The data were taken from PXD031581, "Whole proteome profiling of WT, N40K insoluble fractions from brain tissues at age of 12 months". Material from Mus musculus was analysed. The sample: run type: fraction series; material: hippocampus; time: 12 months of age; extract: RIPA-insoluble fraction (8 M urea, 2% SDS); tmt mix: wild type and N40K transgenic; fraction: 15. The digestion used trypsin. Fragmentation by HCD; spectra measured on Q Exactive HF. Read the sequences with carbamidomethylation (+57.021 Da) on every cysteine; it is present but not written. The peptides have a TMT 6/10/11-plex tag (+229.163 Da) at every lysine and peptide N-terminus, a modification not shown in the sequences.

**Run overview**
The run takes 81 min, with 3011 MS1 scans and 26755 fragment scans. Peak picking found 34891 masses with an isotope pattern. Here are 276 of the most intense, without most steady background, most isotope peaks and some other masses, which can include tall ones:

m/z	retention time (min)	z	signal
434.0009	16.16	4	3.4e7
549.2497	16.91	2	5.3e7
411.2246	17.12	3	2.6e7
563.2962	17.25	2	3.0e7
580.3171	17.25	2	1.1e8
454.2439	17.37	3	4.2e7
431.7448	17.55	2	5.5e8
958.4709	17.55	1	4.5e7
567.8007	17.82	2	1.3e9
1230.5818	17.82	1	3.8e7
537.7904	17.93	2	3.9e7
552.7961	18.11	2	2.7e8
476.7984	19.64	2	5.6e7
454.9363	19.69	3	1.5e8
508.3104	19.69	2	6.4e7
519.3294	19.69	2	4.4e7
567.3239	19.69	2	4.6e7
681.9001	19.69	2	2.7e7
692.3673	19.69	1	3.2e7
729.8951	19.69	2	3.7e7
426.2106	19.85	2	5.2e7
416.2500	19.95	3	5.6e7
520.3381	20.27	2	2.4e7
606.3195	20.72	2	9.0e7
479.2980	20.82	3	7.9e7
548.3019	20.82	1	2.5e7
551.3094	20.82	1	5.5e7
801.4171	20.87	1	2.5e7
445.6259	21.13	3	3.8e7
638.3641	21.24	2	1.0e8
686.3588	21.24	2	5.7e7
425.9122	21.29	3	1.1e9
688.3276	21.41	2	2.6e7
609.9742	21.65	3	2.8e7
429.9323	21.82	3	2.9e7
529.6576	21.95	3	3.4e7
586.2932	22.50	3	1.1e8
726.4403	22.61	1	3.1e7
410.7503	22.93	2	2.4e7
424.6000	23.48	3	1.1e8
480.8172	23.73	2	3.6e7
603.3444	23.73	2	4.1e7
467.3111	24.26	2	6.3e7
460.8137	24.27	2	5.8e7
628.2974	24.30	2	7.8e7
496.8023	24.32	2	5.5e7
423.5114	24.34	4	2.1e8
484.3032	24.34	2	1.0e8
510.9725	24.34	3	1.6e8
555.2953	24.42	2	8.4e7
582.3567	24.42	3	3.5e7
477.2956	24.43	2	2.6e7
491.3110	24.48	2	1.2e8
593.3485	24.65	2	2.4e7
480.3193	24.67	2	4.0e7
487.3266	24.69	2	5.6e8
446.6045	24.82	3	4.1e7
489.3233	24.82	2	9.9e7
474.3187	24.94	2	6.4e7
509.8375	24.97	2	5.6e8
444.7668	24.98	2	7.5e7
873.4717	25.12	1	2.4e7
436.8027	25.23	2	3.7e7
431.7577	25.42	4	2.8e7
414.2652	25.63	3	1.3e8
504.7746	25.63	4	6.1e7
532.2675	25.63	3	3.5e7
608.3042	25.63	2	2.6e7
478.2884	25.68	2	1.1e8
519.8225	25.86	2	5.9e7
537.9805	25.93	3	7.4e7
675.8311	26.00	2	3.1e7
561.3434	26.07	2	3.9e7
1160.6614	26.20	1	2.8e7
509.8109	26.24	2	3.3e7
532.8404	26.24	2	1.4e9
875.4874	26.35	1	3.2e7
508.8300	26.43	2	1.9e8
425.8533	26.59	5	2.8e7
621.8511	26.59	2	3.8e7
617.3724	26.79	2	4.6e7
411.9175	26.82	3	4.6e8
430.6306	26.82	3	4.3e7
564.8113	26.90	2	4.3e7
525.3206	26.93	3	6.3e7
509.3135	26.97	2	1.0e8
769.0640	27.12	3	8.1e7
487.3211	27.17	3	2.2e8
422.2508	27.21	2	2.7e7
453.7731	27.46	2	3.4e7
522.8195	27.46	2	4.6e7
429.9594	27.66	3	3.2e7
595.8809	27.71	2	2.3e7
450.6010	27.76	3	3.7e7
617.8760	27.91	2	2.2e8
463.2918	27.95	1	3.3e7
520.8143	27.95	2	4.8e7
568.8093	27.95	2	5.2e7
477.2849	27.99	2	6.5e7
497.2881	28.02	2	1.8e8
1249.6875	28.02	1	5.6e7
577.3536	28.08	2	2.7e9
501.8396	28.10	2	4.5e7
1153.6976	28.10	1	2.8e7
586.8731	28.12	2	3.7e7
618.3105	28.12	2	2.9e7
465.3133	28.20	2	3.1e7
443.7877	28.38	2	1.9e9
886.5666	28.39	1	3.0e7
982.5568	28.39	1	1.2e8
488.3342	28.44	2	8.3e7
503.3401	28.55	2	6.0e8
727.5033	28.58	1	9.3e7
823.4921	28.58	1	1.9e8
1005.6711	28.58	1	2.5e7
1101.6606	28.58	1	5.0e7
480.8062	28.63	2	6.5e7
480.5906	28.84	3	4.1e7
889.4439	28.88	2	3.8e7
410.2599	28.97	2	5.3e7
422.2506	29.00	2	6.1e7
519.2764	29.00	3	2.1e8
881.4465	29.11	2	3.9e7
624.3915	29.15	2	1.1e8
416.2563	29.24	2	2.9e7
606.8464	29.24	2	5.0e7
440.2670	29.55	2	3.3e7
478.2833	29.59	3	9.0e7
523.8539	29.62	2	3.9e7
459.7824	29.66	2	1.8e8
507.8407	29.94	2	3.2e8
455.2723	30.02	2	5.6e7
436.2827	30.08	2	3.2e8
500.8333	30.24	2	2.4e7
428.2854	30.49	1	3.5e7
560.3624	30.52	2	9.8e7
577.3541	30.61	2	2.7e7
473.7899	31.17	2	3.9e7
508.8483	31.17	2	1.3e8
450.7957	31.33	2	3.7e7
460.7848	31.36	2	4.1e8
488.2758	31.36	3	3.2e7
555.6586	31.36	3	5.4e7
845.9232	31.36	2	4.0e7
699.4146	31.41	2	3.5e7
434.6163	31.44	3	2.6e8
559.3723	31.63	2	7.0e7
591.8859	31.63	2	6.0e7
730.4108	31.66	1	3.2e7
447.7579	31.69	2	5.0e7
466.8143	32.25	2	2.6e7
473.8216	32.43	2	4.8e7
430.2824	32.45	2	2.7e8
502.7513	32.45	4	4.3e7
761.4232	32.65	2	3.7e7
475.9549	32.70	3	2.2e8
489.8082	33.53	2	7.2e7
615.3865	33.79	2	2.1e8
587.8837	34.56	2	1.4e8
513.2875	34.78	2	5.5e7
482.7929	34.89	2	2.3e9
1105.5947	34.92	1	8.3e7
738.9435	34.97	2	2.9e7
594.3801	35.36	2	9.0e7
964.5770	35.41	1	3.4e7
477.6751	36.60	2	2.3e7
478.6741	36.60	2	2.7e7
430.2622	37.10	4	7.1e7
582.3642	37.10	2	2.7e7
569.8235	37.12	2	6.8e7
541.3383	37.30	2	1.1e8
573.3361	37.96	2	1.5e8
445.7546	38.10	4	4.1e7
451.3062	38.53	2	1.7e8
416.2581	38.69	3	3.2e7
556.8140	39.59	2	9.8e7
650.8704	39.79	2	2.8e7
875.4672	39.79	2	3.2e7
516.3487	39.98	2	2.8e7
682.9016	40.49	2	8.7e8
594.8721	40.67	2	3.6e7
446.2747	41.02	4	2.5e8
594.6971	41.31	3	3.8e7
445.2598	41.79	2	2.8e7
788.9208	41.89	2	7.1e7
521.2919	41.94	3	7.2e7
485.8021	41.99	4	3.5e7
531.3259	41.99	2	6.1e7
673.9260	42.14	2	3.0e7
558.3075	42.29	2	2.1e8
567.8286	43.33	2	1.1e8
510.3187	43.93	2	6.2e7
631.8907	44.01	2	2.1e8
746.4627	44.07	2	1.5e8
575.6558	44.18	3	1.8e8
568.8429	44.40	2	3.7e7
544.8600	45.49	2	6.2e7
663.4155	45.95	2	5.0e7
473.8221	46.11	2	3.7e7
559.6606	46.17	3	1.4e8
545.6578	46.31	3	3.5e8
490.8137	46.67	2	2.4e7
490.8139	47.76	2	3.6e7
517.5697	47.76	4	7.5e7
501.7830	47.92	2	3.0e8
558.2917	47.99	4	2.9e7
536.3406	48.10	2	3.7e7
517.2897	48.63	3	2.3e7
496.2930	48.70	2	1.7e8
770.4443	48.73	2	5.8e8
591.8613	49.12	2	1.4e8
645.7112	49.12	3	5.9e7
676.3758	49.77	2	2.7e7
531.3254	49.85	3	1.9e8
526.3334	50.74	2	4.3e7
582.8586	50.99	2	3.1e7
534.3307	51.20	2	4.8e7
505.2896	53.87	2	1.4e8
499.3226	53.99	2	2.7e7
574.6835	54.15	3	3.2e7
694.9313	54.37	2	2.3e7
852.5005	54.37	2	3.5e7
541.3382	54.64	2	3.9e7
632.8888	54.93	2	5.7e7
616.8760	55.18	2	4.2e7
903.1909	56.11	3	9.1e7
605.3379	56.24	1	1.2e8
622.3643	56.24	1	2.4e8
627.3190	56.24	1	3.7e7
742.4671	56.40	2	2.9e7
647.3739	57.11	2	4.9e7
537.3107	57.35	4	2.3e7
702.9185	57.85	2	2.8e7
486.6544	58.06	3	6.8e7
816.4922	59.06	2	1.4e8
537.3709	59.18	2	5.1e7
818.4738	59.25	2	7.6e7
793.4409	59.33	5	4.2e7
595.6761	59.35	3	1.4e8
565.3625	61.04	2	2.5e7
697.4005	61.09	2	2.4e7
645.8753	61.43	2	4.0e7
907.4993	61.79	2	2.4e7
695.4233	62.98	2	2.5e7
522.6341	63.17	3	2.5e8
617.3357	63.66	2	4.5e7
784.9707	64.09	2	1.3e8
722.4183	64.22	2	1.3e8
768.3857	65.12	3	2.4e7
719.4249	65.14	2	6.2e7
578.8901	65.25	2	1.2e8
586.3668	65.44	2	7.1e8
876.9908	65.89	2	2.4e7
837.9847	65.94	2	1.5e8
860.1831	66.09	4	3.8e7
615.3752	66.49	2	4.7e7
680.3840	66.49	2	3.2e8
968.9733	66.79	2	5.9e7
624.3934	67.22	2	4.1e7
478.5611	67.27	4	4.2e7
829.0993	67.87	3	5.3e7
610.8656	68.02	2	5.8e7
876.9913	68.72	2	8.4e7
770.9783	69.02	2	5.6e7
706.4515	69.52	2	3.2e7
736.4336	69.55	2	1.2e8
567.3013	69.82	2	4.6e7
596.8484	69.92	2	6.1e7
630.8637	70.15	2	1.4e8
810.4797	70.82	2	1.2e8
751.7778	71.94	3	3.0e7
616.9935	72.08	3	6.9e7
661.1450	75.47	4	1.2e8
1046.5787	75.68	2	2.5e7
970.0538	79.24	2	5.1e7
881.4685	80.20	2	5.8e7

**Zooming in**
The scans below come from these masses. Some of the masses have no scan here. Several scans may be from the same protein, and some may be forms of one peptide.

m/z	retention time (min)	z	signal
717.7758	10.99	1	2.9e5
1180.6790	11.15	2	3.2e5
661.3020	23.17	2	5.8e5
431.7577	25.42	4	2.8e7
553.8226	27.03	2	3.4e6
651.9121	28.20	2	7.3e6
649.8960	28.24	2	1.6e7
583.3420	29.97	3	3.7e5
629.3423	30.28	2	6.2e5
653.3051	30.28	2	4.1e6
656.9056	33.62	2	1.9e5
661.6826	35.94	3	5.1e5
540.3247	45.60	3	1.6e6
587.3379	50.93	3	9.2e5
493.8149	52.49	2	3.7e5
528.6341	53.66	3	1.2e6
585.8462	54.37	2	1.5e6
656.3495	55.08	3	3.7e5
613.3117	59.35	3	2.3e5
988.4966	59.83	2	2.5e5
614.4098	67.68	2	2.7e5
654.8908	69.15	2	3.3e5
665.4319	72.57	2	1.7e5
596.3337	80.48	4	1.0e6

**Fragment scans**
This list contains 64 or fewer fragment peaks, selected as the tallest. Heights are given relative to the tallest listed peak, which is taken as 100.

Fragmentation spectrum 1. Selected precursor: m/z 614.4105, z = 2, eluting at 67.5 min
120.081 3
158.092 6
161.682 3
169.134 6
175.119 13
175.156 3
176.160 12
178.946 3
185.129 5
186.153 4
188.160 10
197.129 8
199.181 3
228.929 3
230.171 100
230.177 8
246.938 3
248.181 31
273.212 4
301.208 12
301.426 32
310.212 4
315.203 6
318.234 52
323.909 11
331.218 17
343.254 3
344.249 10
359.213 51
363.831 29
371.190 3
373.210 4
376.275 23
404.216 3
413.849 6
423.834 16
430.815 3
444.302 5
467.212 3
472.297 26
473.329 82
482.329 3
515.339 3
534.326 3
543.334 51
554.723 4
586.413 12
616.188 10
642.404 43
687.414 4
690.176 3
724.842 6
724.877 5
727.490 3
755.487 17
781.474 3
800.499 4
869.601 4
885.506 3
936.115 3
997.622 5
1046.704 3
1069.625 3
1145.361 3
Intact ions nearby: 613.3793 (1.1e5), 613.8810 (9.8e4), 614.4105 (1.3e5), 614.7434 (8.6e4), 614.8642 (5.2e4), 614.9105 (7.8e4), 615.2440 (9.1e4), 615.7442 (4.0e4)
Interpreted peaks: LA internal 185.129 | cleaved tag 230.171 | VLP internal 310.212 | a_1 331.218 | b_1 359.213 | y_1 376.275 | a_2 444.302 | b_2 472.297 | y_2 473.329 | a_3 515.339 | b_3 543.334 | y_3 586.413 | b_4 642.404 | a_5 727.490 | b_5 755.487 | y_6 869.601
ID: ELAVLPK
Certainty: 85%
Not ruled out: another sequence or form (15%)
Source protein: PAK4-inhibitor INKA2 (Inka2, Q80VY2) (or a close relative)

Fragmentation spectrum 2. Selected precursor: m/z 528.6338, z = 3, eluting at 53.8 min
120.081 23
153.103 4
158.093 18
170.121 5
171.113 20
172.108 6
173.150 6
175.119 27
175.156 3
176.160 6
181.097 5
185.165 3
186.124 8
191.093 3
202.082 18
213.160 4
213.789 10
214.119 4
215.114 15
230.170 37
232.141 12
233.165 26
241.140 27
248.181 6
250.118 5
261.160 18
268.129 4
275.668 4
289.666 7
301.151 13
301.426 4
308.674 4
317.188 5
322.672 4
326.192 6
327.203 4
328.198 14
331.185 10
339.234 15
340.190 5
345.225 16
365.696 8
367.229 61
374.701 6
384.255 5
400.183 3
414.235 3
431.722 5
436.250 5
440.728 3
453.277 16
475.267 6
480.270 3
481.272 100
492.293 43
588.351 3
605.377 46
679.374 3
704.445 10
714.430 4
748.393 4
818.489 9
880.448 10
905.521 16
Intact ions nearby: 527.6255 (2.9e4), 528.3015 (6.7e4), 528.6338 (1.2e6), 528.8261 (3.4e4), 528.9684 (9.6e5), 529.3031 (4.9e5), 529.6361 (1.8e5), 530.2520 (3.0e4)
Interpreted peaks: Imm-F 120.081 | y_1-NH3 158.093 | LG internal 171.113 | y_1 175.119 | VL-CO internal 185.165 | NV-CO internal 186.124 | SN internal 202.082 | VL internal 213.160 | NV internal 214.119 | y_2-NH3 215.114 | cleaved tag 230.170 | y_2 232.141 | LF-CO internal 233.165 | b_2^2 241.140 | LF internal 261.160 | b_3^2 289.666 | SNV internal 301.151 | NVL internal 327.203 | y_3-NH3 328.198 | b_4-H2O^2 331.185 | a_1 339.234 | b_4^2 340.190 | y_3 345.225 | b_1 367.229 | b_5-H2O^2 374.701 | NPTS internal 400.183 | SNVL internal 414.235 | b_6-H2O^2 431.722 | b_6^2 440.728 | a_2 453.277 | y_4-NH3 475.267 | b_2 481.272 | y_4 492.293 | y_5-NH3 588.351 | y_5 605.377 | b_4 679.374 | y_6 704.445 | b_5-H2O 748.393 | y_7 818.489 | b_6 880.448 | y_8 905.521
ID: HNPTSNVLFLGR
Certainty: 99%
Not ruled out: n/a
Source protein: Leukocyte elastase inhibitor A (Serpinb1a, Q9D154)

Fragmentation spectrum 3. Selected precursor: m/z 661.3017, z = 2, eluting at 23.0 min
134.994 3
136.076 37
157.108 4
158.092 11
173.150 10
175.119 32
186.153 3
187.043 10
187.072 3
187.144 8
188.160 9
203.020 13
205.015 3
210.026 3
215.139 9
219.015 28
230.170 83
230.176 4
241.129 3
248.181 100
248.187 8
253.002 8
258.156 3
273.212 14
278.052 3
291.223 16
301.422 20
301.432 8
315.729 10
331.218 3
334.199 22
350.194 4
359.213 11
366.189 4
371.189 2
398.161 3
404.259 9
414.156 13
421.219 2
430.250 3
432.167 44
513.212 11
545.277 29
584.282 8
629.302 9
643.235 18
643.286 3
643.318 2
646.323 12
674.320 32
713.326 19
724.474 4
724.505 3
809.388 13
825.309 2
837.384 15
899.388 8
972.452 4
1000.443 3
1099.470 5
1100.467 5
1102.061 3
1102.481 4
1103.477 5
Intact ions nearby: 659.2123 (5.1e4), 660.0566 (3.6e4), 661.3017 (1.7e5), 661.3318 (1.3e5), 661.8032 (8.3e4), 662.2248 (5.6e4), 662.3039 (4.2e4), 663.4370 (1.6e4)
Interpreted peaks: Imm-Y 136.076 | y_1-H2O 157.108 | y_1-NH3 158.092 | y_1 175.119 | cleaved tag 230.170 | y_2-CH4SO 258.156 | a_1 331.218 | b_1 359.213 | y_3-CH4SO 421.219 | b_2 430.250 | b_3 545.277 | y_4-CH4SO 584.282 | precursor-CH4SO^2 629.302 | a_4 646.323 | b_4 674.320 | y_5-CH4SO 713.326 | a_5 809.388 | b_5 837.384 | y_7-CH4SO 899.388 | a_6 972.452 | b_6 1000.443
ID: EADEYYM(ox)R
Certainty: 99%
Not ruled out: n/a
Source protein: Protein shisa-6 (Shisa6, Q3UH99)

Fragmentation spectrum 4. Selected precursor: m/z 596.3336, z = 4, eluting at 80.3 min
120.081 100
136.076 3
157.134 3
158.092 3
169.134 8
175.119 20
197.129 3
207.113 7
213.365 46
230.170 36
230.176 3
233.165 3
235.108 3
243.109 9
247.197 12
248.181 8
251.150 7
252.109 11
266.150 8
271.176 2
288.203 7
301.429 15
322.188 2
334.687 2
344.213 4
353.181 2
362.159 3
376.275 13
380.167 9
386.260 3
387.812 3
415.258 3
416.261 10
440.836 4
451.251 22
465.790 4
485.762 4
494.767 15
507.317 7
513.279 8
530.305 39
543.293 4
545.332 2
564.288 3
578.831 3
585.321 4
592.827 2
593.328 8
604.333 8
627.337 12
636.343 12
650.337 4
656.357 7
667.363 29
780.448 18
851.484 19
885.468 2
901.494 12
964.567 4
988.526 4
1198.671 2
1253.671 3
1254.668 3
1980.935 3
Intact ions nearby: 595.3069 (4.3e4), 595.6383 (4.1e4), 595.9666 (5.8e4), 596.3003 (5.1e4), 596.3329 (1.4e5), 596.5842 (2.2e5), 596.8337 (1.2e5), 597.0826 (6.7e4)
Interpreted peaks: Imm-F 120.081 | y_1-NH3 158.092 | PV-CO internal 169.134 | y_1 175.119 | PV internal 197.129 | SF-CO internal 207.113 | cleaved tag 230.170 | SF internal 235.108 | NQ internal 243.109 | LH internal 251.150 | HN internal 252.109 | y_2-NH3 271.176 | y_2 288.203 | ALH internal 322.188 | HNQ internal 380.167 | y_3 416.261 | b_6^2 451.251 | b_7-H2O^2 485.762 | b_7^2 494.767 | y_4-NH3 513.279 | y_4 530.305 | b_8^2 543.293 | b_3-NH3 585.321 | b_9^2 592.827 | b_10-H2O^2 627.337 | b_10^2 636.343 | y_5-NH3 650.337 | b_16^3 656.357 | y_5 667.363 | y_6 780.448 | y_7 851.484 | b_6 901.494 | y_8 964.567 | b_7 988.526 | y_10 1198.671 | b_10-H2O 1253.671 | b_10-H2O isotope 1254.668
ID: SREAIDSPVSFLALHNQIR
Certainty: 99%
Not ruled out: n/a
Source protein: Regulator of nonsense transcripts 1 (Upf1, Q9EPU0)

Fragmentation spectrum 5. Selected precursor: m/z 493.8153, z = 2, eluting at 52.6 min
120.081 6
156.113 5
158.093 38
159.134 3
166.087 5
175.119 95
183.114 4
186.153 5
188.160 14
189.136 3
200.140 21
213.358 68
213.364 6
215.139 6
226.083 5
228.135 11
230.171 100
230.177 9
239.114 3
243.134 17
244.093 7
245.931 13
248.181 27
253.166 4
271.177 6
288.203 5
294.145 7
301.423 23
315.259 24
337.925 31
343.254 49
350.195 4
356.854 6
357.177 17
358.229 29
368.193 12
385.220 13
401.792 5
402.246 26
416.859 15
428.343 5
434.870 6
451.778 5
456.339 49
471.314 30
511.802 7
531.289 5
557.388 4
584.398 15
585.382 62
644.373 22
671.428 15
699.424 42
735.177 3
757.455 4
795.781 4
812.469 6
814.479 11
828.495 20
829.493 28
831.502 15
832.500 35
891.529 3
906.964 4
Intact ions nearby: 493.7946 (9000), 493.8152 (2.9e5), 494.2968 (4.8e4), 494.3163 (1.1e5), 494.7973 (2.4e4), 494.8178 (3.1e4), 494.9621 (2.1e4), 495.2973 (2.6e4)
Interpreted peaks: y_1-NH3 158.093 | y_1 175.119 | cleaved tag 230.171 | GAD internal 244.093 | y_2-NH3 271.177 | y_2 288.203 | a_1 315.259 | b_1 343.254 | LGAD internal 357.177 | y_3-H2O 385.220 | a_2 428.343 | b_2 456.339 | y_5 531.289 | b_4 584.398 | y_6 644.373 | a_5 671.428 | b_5 699.424
ID: ILGADLR
Certainty: 25%
Not ruled out: IIGADLR (25%); another sequence or form (50%)
Leucine and isoleucine cannot be told apart here.
Source protein: tRNA wybutosine-synthesizing protein 4 (Lcmt2, Q8BYR1), if the peptide is right

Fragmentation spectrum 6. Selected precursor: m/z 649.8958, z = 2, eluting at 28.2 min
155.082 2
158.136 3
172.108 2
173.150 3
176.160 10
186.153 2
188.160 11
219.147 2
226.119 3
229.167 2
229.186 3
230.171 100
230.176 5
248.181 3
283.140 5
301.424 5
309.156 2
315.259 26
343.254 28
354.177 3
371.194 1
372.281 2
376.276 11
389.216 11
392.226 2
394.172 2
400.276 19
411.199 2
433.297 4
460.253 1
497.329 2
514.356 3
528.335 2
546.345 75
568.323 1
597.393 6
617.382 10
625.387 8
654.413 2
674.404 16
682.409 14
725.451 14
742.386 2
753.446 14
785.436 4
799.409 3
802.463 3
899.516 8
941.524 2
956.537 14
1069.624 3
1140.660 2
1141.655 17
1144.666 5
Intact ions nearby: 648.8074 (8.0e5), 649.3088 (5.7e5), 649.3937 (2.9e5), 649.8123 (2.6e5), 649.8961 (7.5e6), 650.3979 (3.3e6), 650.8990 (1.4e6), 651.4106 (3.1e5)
Interpreted peaks: GP internal 155.082 | PQ internal 226.119 | cleaved tag 230.171 | GPQ internal 283.140 | a_1 315.259 | b_1 343.254 | PQGA internal 354.177 | a_2 372.281 | y_1 376.276 | b_2 400.276 | y_2 433.297 | b_3 497.329 | y_3-H2O 528.335 | y_3 546.345 | a_4 597.393 | y_4 617.382 | b_4 625.387 | a_5 654.413 | y_5 674.404 | b_5 682.409 | a_6 725.451 | b_6 753.446 | y_6-NH3 785.436 | y_6 802.463 | y_7 899.516 | y_8 956.537
ID: IGPQGAP(ox)GK
Certainty: 65%
Not ruled out: LGPQGAP(ox)GK (25%)
Leucine and isoleucine cannot be told apart here.
Source protein: Collagen alpha-1(V) chain (Col5a1, O88207) (or a close relative)

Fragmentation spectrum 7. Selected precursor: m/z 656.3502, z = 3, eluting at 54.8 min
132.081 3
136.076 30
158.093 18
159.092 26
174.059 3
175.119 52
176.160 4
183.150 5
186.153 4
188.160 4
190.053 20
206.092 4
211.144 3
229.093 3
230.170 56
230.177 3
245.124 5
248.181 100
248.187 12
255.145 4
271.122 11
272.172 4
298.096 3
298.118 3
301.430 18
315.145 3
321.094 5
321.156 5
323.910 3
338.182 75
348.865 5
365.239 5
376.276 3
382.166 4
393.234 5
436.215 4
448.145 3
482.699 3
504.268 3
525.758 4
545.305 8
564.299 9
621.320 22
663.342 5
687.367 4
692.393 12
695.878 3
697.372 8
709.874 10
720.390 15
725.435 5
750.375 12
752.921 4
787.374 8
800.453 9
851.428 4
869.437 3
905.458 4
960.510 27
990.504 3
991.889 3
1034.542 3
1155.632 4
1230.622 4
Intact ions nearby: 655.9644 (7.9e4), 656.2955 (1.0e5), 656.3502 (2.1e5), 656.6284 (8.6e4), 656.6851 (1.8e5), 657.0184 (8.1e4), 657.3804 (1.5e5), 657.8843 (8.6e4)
Interpreted peaks: Imm-Y 136.076 | y_1-NH3 158.093 | y_1 175.119 | NGG internal 229.093 | cleaved tag 230.170 | y_2-NH3 245.124 | a_1 365.239 | b_1 393.234 | y_4 436.215 | b_7^2 504.268 | b_3 564.299 | b_4 621.320 | y_6 663.342 | a_5 692.393 | b_11^2 709.874 | b_5 720.390 | y_7 750.375 | b_6 851.428 | y_9 960.510 | b_7-NH3 990.504 | y_11-NH3 1230.622
ID: YNGGVMRPLSNLSSSR
Certainty: 99%
Not ruled out: n/a
Source protein: Small conductance calcium-activated potassium channel protein 2 (Kcnn2, P58390)

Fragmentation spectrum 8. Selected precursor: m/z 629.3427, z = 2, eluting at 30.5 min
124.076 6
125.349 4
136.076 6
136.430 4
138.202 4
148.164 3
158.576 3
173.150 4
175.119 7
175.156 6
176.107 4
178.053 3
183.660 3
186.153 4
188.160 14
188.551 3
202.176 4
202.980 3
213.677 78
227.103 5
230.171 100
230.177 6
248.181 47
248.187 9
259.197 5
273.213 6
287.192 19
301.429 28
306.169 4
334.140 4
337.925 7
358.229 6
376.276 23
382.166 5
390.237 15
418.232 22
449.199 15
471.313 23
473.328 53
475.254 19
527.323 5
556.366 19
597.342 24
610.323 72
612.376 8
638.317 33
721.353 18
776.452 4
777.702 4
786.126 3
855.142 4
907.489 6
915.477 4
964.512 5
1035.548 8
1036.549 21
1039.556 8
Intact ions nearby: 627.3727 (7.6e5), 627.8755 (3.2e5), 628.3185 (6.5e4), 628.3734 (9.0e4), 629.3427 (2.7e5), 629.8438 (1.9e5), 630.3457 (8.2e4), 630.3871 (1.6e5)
Interpreted peaks: Imm-Y 136.076 | cleaved tag 230.171 | a_1 259.197 | b_1 287.192 | y_1 376.276 | a_2 390.237 | b_2 418.232 | y_2 473.328 | b_3 475.254 | y_3-CH4SO 556.366 | precursor-CH4SO^2 597.342 | a_4 610.323 | b_4 638.317 | b_5-CH4SO 721.353 | y_5-CH4SO 776.452 | y_6-CH4SO 907.489
ID: GMGYM(ox)PK
Certainty: 85%
Not ruled out: another sequence or form (15%)
Source protein: Coronin-1A (Coro1a, O89053) (or a close relative)

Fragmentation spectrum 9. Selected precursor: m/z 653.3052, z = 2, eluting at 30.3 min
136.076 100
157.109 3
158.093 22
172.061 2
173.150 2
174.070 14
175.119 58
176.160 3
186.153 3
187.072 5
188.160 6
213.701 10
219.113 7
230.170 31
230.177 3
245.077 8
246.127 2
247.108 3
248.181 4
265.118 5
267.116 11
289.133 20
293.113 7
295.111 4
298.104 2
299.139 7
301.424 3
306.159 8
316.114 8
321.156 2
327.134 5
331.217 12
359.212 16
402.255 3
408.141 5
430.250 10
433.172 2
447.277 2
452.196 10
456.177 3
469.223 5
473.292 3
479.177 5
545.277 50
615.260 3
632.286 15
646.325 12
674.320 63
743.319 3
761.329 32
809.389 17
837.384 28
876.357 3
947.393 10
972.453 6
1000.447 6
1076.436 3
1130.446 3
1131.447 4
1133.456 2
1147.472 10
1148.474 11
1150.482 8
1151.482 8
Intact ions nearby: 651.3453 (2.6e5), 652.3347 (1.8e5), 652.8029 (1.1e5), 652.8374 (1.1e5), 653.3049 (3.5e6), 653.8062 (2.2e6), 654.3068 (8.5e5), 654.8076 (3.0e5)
Compared with scan 3, this peptide measures about 15.99 Da lighter. Shared peaks include that scan's b_1, b_2, b_3, b_4, b_5, b_6 and y_1.
Interpreted peaks: Imm-Y 136.076 | y_1-H2O 157.109 | y_1-NH3 158.093 | y_1 175.119 | AD internal 187.072 | cleaved tag 230.170 | DE internal 245.077 | EY-CO internal 265.118 | YM-CO internal 267.116 | y_2-NH3 289.133 | EY internal 293.113 | YM internal 295.111 | ADE-H2O internal 298.104 | YY-CO internal 299.139 | y_2 306.159 | ADE internal 316.114 | YY internal 327.134 | a_1 331.217 | b_1 359.212 | a_2 402.255 | DEY internal 408.141 | b_2 430.250 | y_3-NH3 452.196 | EYY internal 456.177 | y_3 469.223 | ADEY internal 479.177 | b_3 545.277 | y_4-NH3 615.260 | y_4 632.286 | a_4 646.325 | b_4 674.320 | y_5-H2O 743.319 | y_5 761.329 | a_5 809.389 | b_5 837.384 | y_6 876.357 | y_7 947.393 | a_6 972.453 | b_6 1000.447
ID: EADEYYMR
Certainty: 99%
Not ruled out: n/a
Source protein: Protein shisa-6 (Shisa6, Q3UH99)

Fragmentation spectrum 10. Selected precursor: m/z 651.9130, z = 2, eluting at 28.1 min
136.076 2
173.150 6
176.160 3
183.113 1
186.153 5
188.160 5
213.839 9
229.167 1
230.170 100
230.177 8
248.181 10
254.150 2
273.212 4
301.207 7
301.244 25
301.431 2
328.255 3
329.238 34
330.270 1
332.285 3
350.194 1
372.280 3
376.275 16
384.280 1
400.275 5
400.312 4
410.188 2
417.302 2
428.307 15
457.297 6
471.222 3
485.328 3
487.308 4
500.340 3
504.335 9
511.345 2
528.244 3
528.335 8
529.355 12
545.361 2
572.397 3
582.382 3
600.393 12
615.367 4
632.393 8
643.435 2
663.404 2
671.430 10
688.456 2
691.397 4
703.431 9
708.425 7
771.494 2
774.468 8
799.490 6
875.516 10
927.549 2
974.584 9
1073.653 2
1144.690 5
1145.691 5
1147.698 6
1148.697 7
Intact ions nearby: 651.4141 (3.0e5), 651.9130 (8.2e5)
Interpreted peaks: cleaved tag 230.170 | a_1 301.244 | b_1 329.238 | y_1 376.275 | a_2 400.312 | b_2 428.307 | y_2-NH3 487.308 | y_2 504.335 | b_3-H2O 511.345 | b_3 529.355 | a_4 572.397 | b_4-H2O 582.382 | b_4 600.393 | y_3-NH3 615.367 | y_3 632.393 | a_5 643.435 | b_5 671.430 | y_4 703.431 | a_6 771.494 | y_5 774.468 | b_6 799.490 | y_6 875.516 | b_7 927.549 | y_7 974.584
ID: VVTAAQQK
Certainty: 99%
Not ruled out: n/a
Source protein: Centrosomal protein POC5 (Poc5, Q9DBS8)

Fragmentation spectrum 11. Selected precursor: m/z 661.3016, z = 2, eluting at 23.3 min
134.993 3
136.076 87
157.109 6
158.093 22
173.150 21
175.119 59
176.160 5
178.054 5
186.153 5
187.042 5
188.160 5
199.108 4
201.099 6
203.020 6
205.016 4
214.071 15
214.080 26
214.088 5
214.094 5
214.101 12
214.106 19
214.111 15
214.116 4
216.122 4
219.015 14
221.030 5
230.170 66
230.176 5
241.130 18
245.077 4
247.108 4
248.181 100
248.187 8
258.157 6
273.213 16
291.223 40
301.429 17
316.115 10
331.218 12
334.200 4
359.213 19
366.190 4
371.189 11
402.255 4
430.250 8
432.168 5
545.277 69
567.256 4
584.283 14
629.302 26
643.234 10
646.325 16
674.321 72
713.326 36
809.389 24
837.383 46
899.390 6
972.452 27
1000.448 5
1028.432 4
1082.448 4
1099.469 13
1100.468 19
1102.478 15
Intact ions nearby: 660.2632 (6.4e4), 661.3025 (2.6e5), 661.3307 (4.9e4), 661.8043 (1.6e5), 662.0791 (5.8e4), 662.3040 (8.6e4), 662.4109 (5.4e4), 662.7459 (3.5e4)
Same precursor as scan 3 and at about the same time. Recurring here: that scan's b_1, b_2, b_3, b_4, b_5, b_6 and y_1.
Interpreted peaks: Imm-Y 136.076 | y_1-H2O 157.109 | y_1-NH3 158.093 | y_1 175.119 | cleaved tag 230.170 | y_2-CH4SO 258.157 | ADE internal 316.115 | a_1 331.218 | b_1 359.213 | a_2 402.255 | b_2 430.250 | b_3 545.277 | y_4-CH4SO 584.283 | precursor-CH4SO^2 629.302 | a_4 646.325 | b_4 674.321 | y_5-CH4SO 713.326 | a_5 809.389 | b_5 837.383 | y_7-CH4SO 899.390 | a_6 972.452 | b_6 1000.448
ID: EADEYYM(ox)R
Certainty: 99%
Not ruled out: n/a
Source protein: Protein shisa-6 (Shisa6, Q3UH99)

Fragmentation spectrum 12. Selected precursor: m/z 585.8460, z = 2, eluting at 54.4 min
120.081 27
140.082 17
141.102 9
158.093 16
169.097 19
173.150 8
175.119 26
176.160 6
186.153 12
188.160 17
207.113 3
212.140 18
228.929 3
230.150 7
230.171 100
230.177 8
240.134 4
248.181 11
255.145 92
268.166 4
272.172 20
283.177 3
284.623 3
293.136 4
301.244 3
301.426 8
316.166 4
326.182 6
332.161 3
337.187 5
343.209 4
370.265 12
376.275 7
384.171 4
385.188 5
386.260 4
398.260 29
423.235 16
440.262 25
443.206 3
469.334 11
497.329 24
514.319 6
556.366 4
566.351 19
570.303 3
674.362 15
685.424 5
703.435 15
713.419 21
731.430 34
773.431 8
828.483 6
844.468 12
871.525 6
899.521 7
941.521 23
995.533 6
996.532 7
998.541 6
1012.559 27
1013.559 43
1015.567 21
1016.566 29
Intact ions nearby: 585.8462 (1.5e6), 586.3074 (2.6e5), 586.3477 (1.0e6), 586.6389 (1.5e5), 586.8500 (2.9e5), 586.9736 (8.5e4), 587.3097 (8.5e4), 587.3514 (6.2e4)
Interpreted peaks: Imm-F 120.081 | PA-CO internal 141.102 | y_1-NH3 158.093 | PA internal 169.097 | y_1 175.119 | cleaved tag 230.171 | y_2-NH3 255.145 | y_2 272.172 | FPA internal 316.166 | y_3-NH3 326.182 | SFP internal 332.161 | y_3 343.209 | a_2 370.265 | b_2 398.260 | y_4-NH3 423.235 | y_4 440.262 | a_3 469.334 | b_3 497.329 | b_4-H2O 566.351 | y_5-NH3 570.303 | y_6 674.362 | a_5 703.435 | b_5-H2O 713.419 | b_5 731.430 | y_7 773.431 | b_6 828.483 | y_8 844.468 | a_7 871.525 | b_7 899.521
ID: PAVSFPAPR
Certainty: 99%
Not ruled out: n/a
Source protein: Protein MAL2 (Mal2, Q8BI08)

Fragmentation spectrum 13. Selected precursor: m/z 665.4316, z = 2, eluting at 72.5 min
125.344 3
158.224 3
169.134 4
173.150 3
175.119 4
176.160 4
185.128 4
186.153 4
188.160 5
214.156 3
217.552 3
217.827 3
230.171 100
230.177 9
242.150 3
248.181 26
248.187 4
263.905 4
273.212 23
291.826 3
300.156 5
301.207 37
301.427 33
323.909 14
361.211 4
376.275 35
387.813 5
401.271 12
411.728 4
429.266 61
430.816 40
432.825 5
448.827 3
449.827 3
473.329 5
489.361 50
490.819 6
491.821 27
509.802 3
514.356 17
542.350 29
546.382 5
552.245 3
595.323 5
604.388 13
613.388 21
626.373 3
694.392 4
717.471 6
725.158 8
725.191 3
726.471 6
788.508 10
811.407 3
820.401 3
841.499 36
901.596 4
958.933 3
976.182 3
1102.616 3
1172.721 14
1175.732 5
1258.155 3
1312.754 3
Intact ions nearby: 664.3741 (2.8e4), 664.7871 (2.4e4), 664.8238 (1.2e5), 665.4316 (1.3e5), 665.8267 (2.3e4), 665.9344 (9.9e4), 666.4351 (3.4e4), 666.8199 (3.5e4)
Interpreted peaks: IA internal 185.128 | QI-CO internal 214.156 | cleaved tag 230.171 | QI internal 242.150 | a_1 273.212 | ALD internal 300.156 | b_1 301.207 | y_1 376.275 | a_2 401.271 | b_2 429.266 | y_2 489.361 | a_3 514.356 | b_3 542.350 | y_3 604.388 | b_4 613.388 | y_4 717.471 | b_5 726.471 | y_5 788.508 | b_6 841.499 | y_6 901.596
ID: AQIALDIK
Certainty: 99%
Not ruled out: n/a
Source protein: Exosome RNA helicase MTR4 (Mtrex, Q9CZU3)

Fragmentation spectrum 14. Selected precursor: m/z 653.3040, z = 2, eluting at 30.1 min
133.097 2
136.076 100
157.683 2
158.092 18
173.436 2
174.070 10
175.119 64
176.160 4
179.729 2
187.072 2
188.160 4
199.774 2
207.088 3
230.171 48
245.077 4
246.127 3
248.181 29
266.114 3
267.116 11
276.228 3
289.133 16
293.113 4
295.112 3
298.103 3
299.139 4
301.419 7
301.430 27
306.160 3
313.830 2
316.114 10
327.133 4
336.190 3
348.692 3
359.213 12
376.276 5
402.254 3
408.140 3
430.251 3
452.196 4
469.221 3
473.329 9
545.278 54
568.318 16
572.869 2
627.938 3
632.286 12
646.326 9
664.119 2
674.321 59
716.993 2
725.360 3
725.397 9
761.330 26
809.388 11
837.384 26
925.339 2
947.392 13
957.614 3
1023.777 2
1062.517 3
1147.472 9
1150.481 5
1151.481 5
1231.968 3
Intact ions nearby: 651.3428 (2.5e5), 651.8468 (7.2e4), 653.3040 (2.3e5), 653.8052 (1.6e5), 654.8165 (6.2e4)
The same precursor as scan 9 and at about the same time. Recurring here: that scan's b_4, b_5, y_1, y_2, y_3, y_4, y_5 and y_7.
Interpreted peaks: Imm-Y 136.076 | y_1-NH3 158.092 | y_1 175.119 | AD internal 187.072 | cleaved tag 230.171 | DE internal 245.077 | YM-CO internal 267.116 | y_2-NH3 289.133 | EY internal 293.113 | YM internal 295.112 | ADE-H2O internal 298.103 | YY-CO internal 299.139 | y_2 306.160 | ADE internal 316.114 | YY internal 327.133 | b_1 359.213 | a_2 402.254 | DEY internal 408.140 | b_2 430.251 | y_3-NH3 452.196 | y_3 469.221 | b_3 545.278 | y_4 632.286 | a_4 646.326 | b_4 674.321 | y_5 761.330 | a_5 809.388 | b_5 837.384 | y_7 947.392
ID: EADEYYMR
Certainty: 99%
Not ruled out: n/a
Source protein: Protein shisa-6 (Shisa6, Q3UH99)

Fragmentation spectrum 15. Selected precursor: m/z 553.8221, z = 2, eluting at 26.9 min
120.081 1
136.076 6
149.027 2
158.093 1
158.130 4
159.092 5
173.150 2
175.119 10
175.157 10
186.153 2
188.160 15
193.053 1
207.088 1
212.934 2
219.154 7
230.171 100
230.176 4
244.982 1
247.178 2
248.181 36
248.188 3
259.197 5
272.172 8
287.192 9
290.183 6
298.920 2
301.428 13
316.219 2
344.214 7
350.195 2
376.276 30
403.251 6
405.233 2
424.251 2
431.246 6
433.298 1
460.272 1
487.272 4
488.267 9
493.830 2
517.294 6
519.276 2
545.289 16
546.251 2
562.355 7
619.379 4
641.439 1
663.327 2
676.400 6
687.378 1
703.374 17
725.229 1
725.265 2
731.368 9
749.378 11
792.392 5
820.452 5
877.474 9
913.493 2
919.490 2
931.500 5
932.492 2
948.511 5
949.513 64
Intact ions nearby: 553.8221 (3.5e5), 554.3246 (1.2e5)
Interpreted peaks: Imm-W 159.092 | cleaved tag 230.171 | a_1 259.197 | b_1 287.192 | a_2 316.219 | b_2 344.214 | y_1 376.276 | a_3 403.251 | b_3 431.246 | a_4 460.272 | b_4 488.267 | a_5 517.294 | b_5 545.289 | y_2 562.355 | y_3 619.379 | y_4 676.400 | a_6 703.374 | b_6 731.368 | y_6 820.452
ID: GGSGGWK
Certainty: 99%
Not ruled out: n/a
Source protein: Protein-glutamine gamma-glutamyltransferase K (Tgm1, Q9JLF6)

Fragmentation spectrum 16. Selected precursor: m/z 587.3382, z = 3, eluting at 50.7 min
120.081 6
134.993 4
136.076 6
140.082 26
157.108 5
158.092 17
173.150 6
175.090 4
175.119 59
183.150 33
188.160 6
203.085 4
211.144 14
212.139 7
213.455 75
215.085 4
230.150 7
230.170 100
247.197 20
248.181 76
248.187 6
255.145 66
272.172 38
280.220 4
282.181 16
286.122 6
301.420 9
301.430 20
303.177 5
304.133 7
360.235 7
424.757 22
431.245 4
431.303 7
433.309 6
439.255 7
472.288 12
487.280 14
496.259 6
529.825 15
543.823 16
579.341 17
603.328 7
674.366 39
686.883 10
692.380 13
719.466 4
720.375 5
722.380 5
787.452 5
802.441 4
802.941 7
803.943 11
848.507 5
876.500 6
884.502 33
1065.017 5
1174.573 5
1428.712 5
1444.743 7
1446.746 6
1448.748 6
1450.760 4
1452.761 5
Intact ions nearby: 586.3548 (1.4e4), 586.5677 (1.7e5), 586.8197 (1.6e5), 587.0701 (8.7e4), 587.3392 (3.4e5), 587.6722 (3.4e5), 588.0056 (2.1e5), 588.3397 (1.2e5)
Interpreted peaks: y_1-H2O 157.108 | y_1-NH3 158.092 | y_1 175.119 | cleaved tag 230.170 | y_2-NH3 255.145 | y_2 272.172 | PIA internal 282.181 | AMT-H2O internal 286.122 | AMT internal 304.133 | y_4 472.288 | b_4^2 487.280 | b_5^2 543.823 | b_6^2 579.341 | y_5 603.328 | y_6 674.366 | a_2 719.466 | y_7 787.452 | a_3 848.507 | b_3 876.500 | y_8 884.502
ID: KCEPIAMTVPR
Certainty: 99%
Not ruled out: n/a
Source protein: Coronin-1A (Coro1a, O89053)

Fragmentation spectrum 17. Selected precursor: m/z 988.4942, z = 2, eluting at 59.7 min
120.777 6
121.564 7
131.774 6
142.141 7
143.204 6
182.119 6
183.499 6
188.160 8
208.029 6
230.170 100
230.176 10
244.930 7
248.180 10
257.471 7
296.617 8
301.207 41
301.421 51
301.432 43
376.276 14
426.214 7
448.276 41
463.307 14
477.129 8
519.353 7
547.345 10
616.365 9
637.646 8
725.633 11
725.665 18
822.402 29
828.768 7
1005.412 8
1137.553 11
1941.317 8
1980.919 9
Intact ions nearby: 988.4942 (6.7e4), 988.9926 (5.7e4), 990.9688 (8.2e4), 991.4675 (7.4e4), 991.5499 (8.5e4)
Interpreted peaks: cleaved tag 230.170 | b_1 301.207 | y_1 376.276 | b_2 448.276 | y_2 463.307 | a_3 519.353 | b_3 547.345 | b_5 822.402 | y_8-NH3 1137.553
ID: AFVCDQCGAQFSK
Certainty: 99%
Not ruled out: n/a
Source protein: Zinc finger and BTB domain containing 16 (Zbtb16, Q3UQ17)

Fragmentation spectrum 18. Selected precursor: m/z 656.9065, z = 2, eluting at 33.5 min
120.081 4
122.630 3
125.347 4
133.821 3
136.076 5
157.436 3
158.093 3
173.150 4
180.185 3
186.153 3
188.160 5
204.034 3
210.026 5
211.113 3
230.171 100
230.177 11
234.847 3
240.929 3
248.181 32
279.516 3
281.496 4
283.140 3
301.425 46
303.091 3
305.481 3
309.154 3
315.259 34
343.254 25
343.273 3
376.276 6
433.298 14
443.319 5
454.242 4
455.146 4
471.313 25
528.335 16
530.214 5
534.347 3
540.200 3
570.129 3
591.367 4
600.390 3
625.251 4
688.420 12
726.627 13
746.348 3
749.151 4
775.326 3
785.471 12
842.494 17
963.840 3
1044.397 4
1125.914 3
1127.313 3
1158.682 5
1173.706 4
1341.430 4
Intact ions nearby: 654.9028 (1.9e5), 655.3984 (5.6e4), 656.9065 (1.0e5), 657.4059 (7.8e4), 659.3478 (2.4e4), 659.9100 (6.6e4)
Interpreted peaks: cleaved tag 230.171 | QGP internal 283.140 | GPPG internal 309.154 | a_1 315.259 | b_1 343.254 | y_1 376.276 | y_2 433.298 | a_2 443.319 | b_2 471.313 | b_3 528.335 | y_3 534.347 | y_4 591.367 | y_5 688.420 | y_6 785.471 | y_7 842.494
ID: IQGPPGTGK
Certainty: 99%
Not ruled out: n/a
Source protein: Regulator of nonsense transcripts 1 (Upf1, Q9EPU0) (or a close relative)

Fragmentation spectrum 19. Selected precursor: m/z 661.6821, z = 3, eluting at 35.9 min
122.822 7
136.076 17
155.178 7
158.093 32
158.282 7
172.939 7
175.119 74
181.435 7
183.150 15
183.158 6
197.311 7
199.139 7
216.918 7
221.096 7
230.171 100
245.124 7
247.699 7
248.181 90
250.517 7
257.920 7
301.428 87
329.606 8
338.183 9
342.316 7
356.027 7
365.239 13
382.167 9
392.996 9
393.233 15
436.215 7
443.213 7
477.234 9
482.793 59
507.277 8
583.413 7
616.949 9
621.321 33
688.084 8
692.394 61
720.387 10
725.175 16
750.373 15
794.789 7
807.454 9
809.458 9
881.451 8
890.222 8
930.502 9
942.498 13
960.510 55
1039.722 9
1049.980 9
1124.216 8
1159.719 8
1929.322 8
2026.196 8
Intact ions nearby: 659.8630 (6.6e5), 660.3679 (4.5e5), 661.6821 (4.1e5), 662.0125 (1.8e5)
Relative to scan 7, this peptide measures about 16.00 Da heavier. Recurring here: that scan's b_1, b_4, b_5, y_1, y_4, y_7 and y_9.
Interpreted peaks: Imm-Y 136.076 | y_1-NH3 158.093 | y_1 175.119 | cleaved tag 230.171 | y_2-NH3 245.124 | a_1 365.239 | b_1 393.233 | y_4 436.215 | b_2 507.277 | b_4 621.321 | a_5 692.394 | b_5 720.387 | y_7 750.373 | y_9-H2O 942.498 | y_9 960.510
ID: YNGGVM(ox)RPLSNLSSSR
Certainty: 99%
Not ruled out: n/a
Source protein: Small conductance calcium-activated potassium channel protein 2 (Kcnn2, P58390)

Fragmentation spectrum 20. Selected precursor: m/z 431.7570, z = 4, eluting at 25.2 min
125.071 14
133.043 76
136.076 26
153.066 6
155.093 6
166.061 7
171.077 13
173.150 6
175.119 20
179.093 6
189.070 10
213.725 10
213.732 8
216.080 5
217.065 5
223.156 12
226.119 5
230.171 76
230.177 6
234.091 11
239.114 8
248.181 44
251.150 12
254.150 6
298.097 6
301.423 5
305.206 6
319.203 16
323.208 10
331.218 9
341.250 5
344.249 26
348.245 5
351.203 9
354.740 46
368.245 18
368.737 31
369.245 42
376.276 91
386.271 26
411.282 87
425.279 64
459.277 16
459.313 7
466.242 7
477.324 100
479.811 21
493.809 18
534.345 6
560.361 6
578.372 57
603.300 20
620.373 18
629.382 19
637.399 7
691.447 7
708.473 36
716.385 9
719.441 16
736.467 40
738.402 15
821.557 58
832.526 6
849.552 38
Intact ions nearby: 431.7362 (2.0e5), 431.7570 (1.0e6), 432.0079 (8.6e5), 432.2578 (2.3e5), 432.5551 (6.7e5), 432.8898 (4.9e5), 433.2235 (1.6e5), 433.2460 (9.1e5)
Interpreted peaks: Imm-C(cam) 133.043 | cleaved tag 230.171 | PGV internal 254.150 | b_4^2 319.203 | PPGV internal 351.203 | b_5^2 368.737 | y_1 376.276 | b_1 386.271 | b_6^2 425.279 | y_2-H2O 459.313 | y_2 477.324 | b_7^2 493.809 | y_3-H2O 560.361 | y_3 578.372 | b_4-NH3 620.373 | b_4 637.399 | a_5 708.473 | b_5-NH3 719.441 | b_5 736.467 | y_4 738.402 | a_6 821.557 | b_6-NH3 832.526 | b_6 849.552
ID: RPPGVLHCTTK
Certainty: 99%
Not ruled out: n/a
Source protein: 2',3'-cyclic-nucleotide 3'-phosphodiesterase (Cnp, P16330)

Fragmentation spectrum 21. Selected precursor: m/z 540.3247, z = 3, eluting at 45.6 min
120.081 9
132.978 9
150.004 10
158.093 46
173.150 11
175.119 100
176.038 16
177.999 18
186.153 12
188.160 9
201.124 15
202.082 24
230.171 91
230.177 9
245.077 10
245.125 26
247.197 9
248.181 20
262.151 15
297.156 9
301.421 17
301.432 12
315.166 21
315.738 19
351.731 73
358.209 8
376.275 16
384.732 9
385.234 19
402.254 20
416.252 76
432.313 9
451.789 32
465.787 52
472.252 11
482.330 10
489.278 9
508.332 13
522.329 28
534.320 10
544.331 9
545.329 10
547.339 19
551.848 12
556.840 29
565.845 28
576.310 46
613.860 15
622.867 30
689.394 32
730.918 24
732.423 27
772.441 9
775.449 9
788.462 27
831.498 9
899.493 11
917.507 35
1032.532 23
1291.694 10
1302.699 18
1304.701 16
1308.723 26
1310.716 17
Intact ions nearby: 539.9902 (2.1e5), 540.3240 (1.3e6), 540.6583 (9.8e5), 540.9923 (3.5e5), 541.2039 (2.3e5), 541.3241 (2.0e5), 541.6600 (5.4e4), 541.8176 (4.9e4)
Interpreted peaks: y_1-NH3 158.093 | y_1 175.119 | IS internal 201.124 | SN internal 202.082 | cleaved tag 230.171 | DE internal 245.077 | y_2-NH3 245.125 | y_2 262.151 | ISN-H2O internal 297.156 | ISN internal 315.166 | b_2^2 351.731 | y_3-NH3 358.209 | b_3^2 416.252 | b_4^2 465.787 | y_4-NH3 472.252 | y_4 489.278 | b_5^2 522.329 | precursor-H2O^3 534.320 | b_6-H2O^2 556.840 | b_6^2 565.845 | y_5 576.310 | b_7-H2O^2 613.860 | b_7^2 622.867 | y_6 689.394 | y_7 788.462 | b_3 831.498 | y_8-H2O 899.493 | y_8 917.507 | y_9 1032.532
ID: KDEVISNLSR
Certainty: 99%
Not ruled out: n/a
Source protein: Centrosomal protein POC5 (Poc5, Q9DBS8)

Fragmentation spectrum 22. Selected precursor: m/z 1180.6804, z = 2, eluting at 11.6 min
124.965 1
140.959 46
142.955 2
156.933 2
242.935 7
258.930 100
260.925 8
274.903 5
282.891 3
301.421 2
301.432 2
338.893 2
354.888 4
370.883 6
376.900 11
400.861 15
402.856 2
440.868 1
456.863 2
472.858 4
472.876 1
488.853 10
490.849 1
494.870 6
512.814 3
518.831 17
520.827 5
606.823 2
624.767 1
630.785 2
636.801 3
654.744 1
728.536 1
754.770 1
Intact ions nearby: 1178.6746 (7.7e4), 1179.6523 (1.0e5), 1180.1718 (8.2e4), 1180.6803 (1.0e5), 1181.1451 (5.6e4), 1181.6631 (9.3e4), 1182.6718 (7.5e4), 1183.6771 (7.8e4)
Interpreted peaks: no ion series assigned
ID: unidentified

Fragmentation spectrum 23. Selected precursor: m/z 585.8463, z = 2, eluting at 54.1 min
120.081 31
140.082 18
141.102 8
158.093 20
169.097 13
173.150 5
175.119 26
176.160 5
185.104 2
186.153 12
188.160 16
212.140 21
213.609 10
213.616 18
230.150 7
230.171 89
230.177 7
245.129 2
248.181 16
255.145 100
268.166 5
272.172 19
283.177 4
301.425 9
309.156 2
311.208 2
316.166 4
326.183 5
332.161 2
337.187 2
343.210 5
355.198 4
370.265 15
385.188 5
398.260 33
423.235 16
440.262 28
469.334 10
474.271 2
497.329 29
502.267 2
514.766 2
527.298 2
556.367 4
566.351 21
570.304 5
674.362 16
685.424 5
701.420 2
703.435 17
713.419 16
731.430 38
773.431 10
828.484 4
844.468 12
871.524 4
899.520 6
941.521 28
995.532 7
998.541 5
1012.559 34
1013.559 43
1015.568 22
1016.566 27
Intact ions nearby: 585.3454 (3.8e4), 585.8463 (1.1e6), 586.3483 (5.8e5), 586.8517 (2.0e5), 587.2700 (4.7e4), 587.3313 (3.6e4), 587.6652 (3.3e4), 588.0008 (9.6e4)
Same precursor as scan 12 and at about the same time. The peaks in common include that scan's b_7, y_1, y_2, y_3, y_4, y_6, y_7 and y_8.
Interpreted peaks: Imm-F 120.081 | PA-CO internal 141.102 | y_1-NH3 158.093 | PA internal 169.097 | y_1 175.119 | cleaved tag 230.171 | FP internal 245.129 | y_2-NH3 255.145 | y_2 272.172 | FPA internal 316.166 | y_3-NH3 326.183 | SFP internal 332.161 | y_3 343.210 | a_2 370.265 | b_2 398.260 | y_4-NH3 423.235 | y_4 440.262 | a_3 469.334 | b_3 497.329 | b_4-H2O 566.351 | y_5-NH3 570.304 | y_6 674.362 | a_5 703.435 | b_5-H2O 713.419 | b_5 731.430 | y_7 773.431 | b_6 828.484 | y_8 844.468 | a_7 871.524 | b_7 899.520
ID: PAVSFPAPR
Certainty: 99%
Not ruled out: n/a
Source protein: Protein MAL2 (Mal2, Q8BI08)

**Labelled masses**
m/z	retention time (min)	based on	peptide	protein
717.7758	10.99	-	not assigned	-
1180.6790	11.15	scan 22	not assigned	-
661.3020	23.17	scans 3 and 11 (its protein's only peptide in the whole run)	EADEYYM(ox)R	Shisa6 (rests on one peptide)
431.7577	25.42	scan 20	RPPGVLHCTTK	Cnp
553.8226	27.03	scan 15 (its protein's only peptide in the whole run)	GGSGGWK	Tgm1 (rests on one peptide)
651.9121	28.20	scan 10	VVTAAQQK	Poc5
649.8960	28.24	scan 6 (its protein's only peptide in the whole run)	IGPQGAP(ox)GK (I or L uncertain)	Col5a1 (or a close relative) (rests on one peptide)
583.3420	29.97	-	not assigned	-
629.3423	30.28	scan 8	GMGYM(ox)PK	Coro1a (or a close relative)
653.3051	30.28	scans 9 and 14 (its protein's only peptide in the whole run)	EADEYYMR	Shisa6 (rests on one peptide)
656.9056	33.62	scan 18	IQGPPGTGK	Upf1 (or a close relative)
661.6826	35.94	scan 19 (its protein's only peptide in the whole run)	YNGGVM(ox)RPLSNLSSSR	Kcnn2 (rests on one peptide)
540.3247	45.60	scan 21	KDEVISNLSR	Poc5
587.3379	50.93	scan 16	KCEPIAMTVPR	Coro1a
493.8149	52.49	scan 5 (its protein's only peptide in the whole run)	ILGADLR (only a guess)	Lcmt2, if the peptide is right (rests on one peptide)
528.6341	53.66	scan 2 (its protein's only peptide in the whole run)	HNPTSNVLFLGR	Serpinb1a (rests on one peptide)
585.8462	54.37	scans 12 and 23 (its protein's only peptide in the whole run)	PAVSFPAPR	Mal2 (rests on one peptide)
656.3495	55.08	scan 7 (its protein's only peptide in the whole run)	YNGGVMRPLSNLSSSR	Kcnn2 (rests on one peptide)
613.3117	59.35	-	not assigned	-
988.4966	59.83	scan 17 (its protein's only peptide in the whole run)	AFVCDQCGAQFSK	Zbtb16 (rests on one peptide)
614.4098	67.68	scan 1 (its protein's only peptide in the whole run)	ELAVLPK	Inka2 (or a close relative) (rests on one peptide)
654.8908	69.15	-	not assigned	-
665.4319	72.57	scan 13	AQIALDIK	Mtrex
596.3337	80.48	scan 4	SREAIDSPVSFLALHNQIR	Upf1

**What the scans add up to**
- Scans 4 and 18: 2 peptides of Regulator of nonsense transcripts 1 (Upf1, Q9EPU0). These scans cover residues 496-504 and 554-572 of its 1124 residues. 1 of the peptides could also come from a close relative.
- Scans 8 and 16: 2 peptides of Coronin-1A (Coro1a, O89053). These scans cover residues 318-324 and 344-354 of its 461 residues. 1 of the peptides could also come from a close relative.
- Scans 10 and 21: 2 peptides of Centrosomal protein POC5 (Poc5, Q9DBS8). These scans cover residues 212-221 and 458-465 of its 558 residues.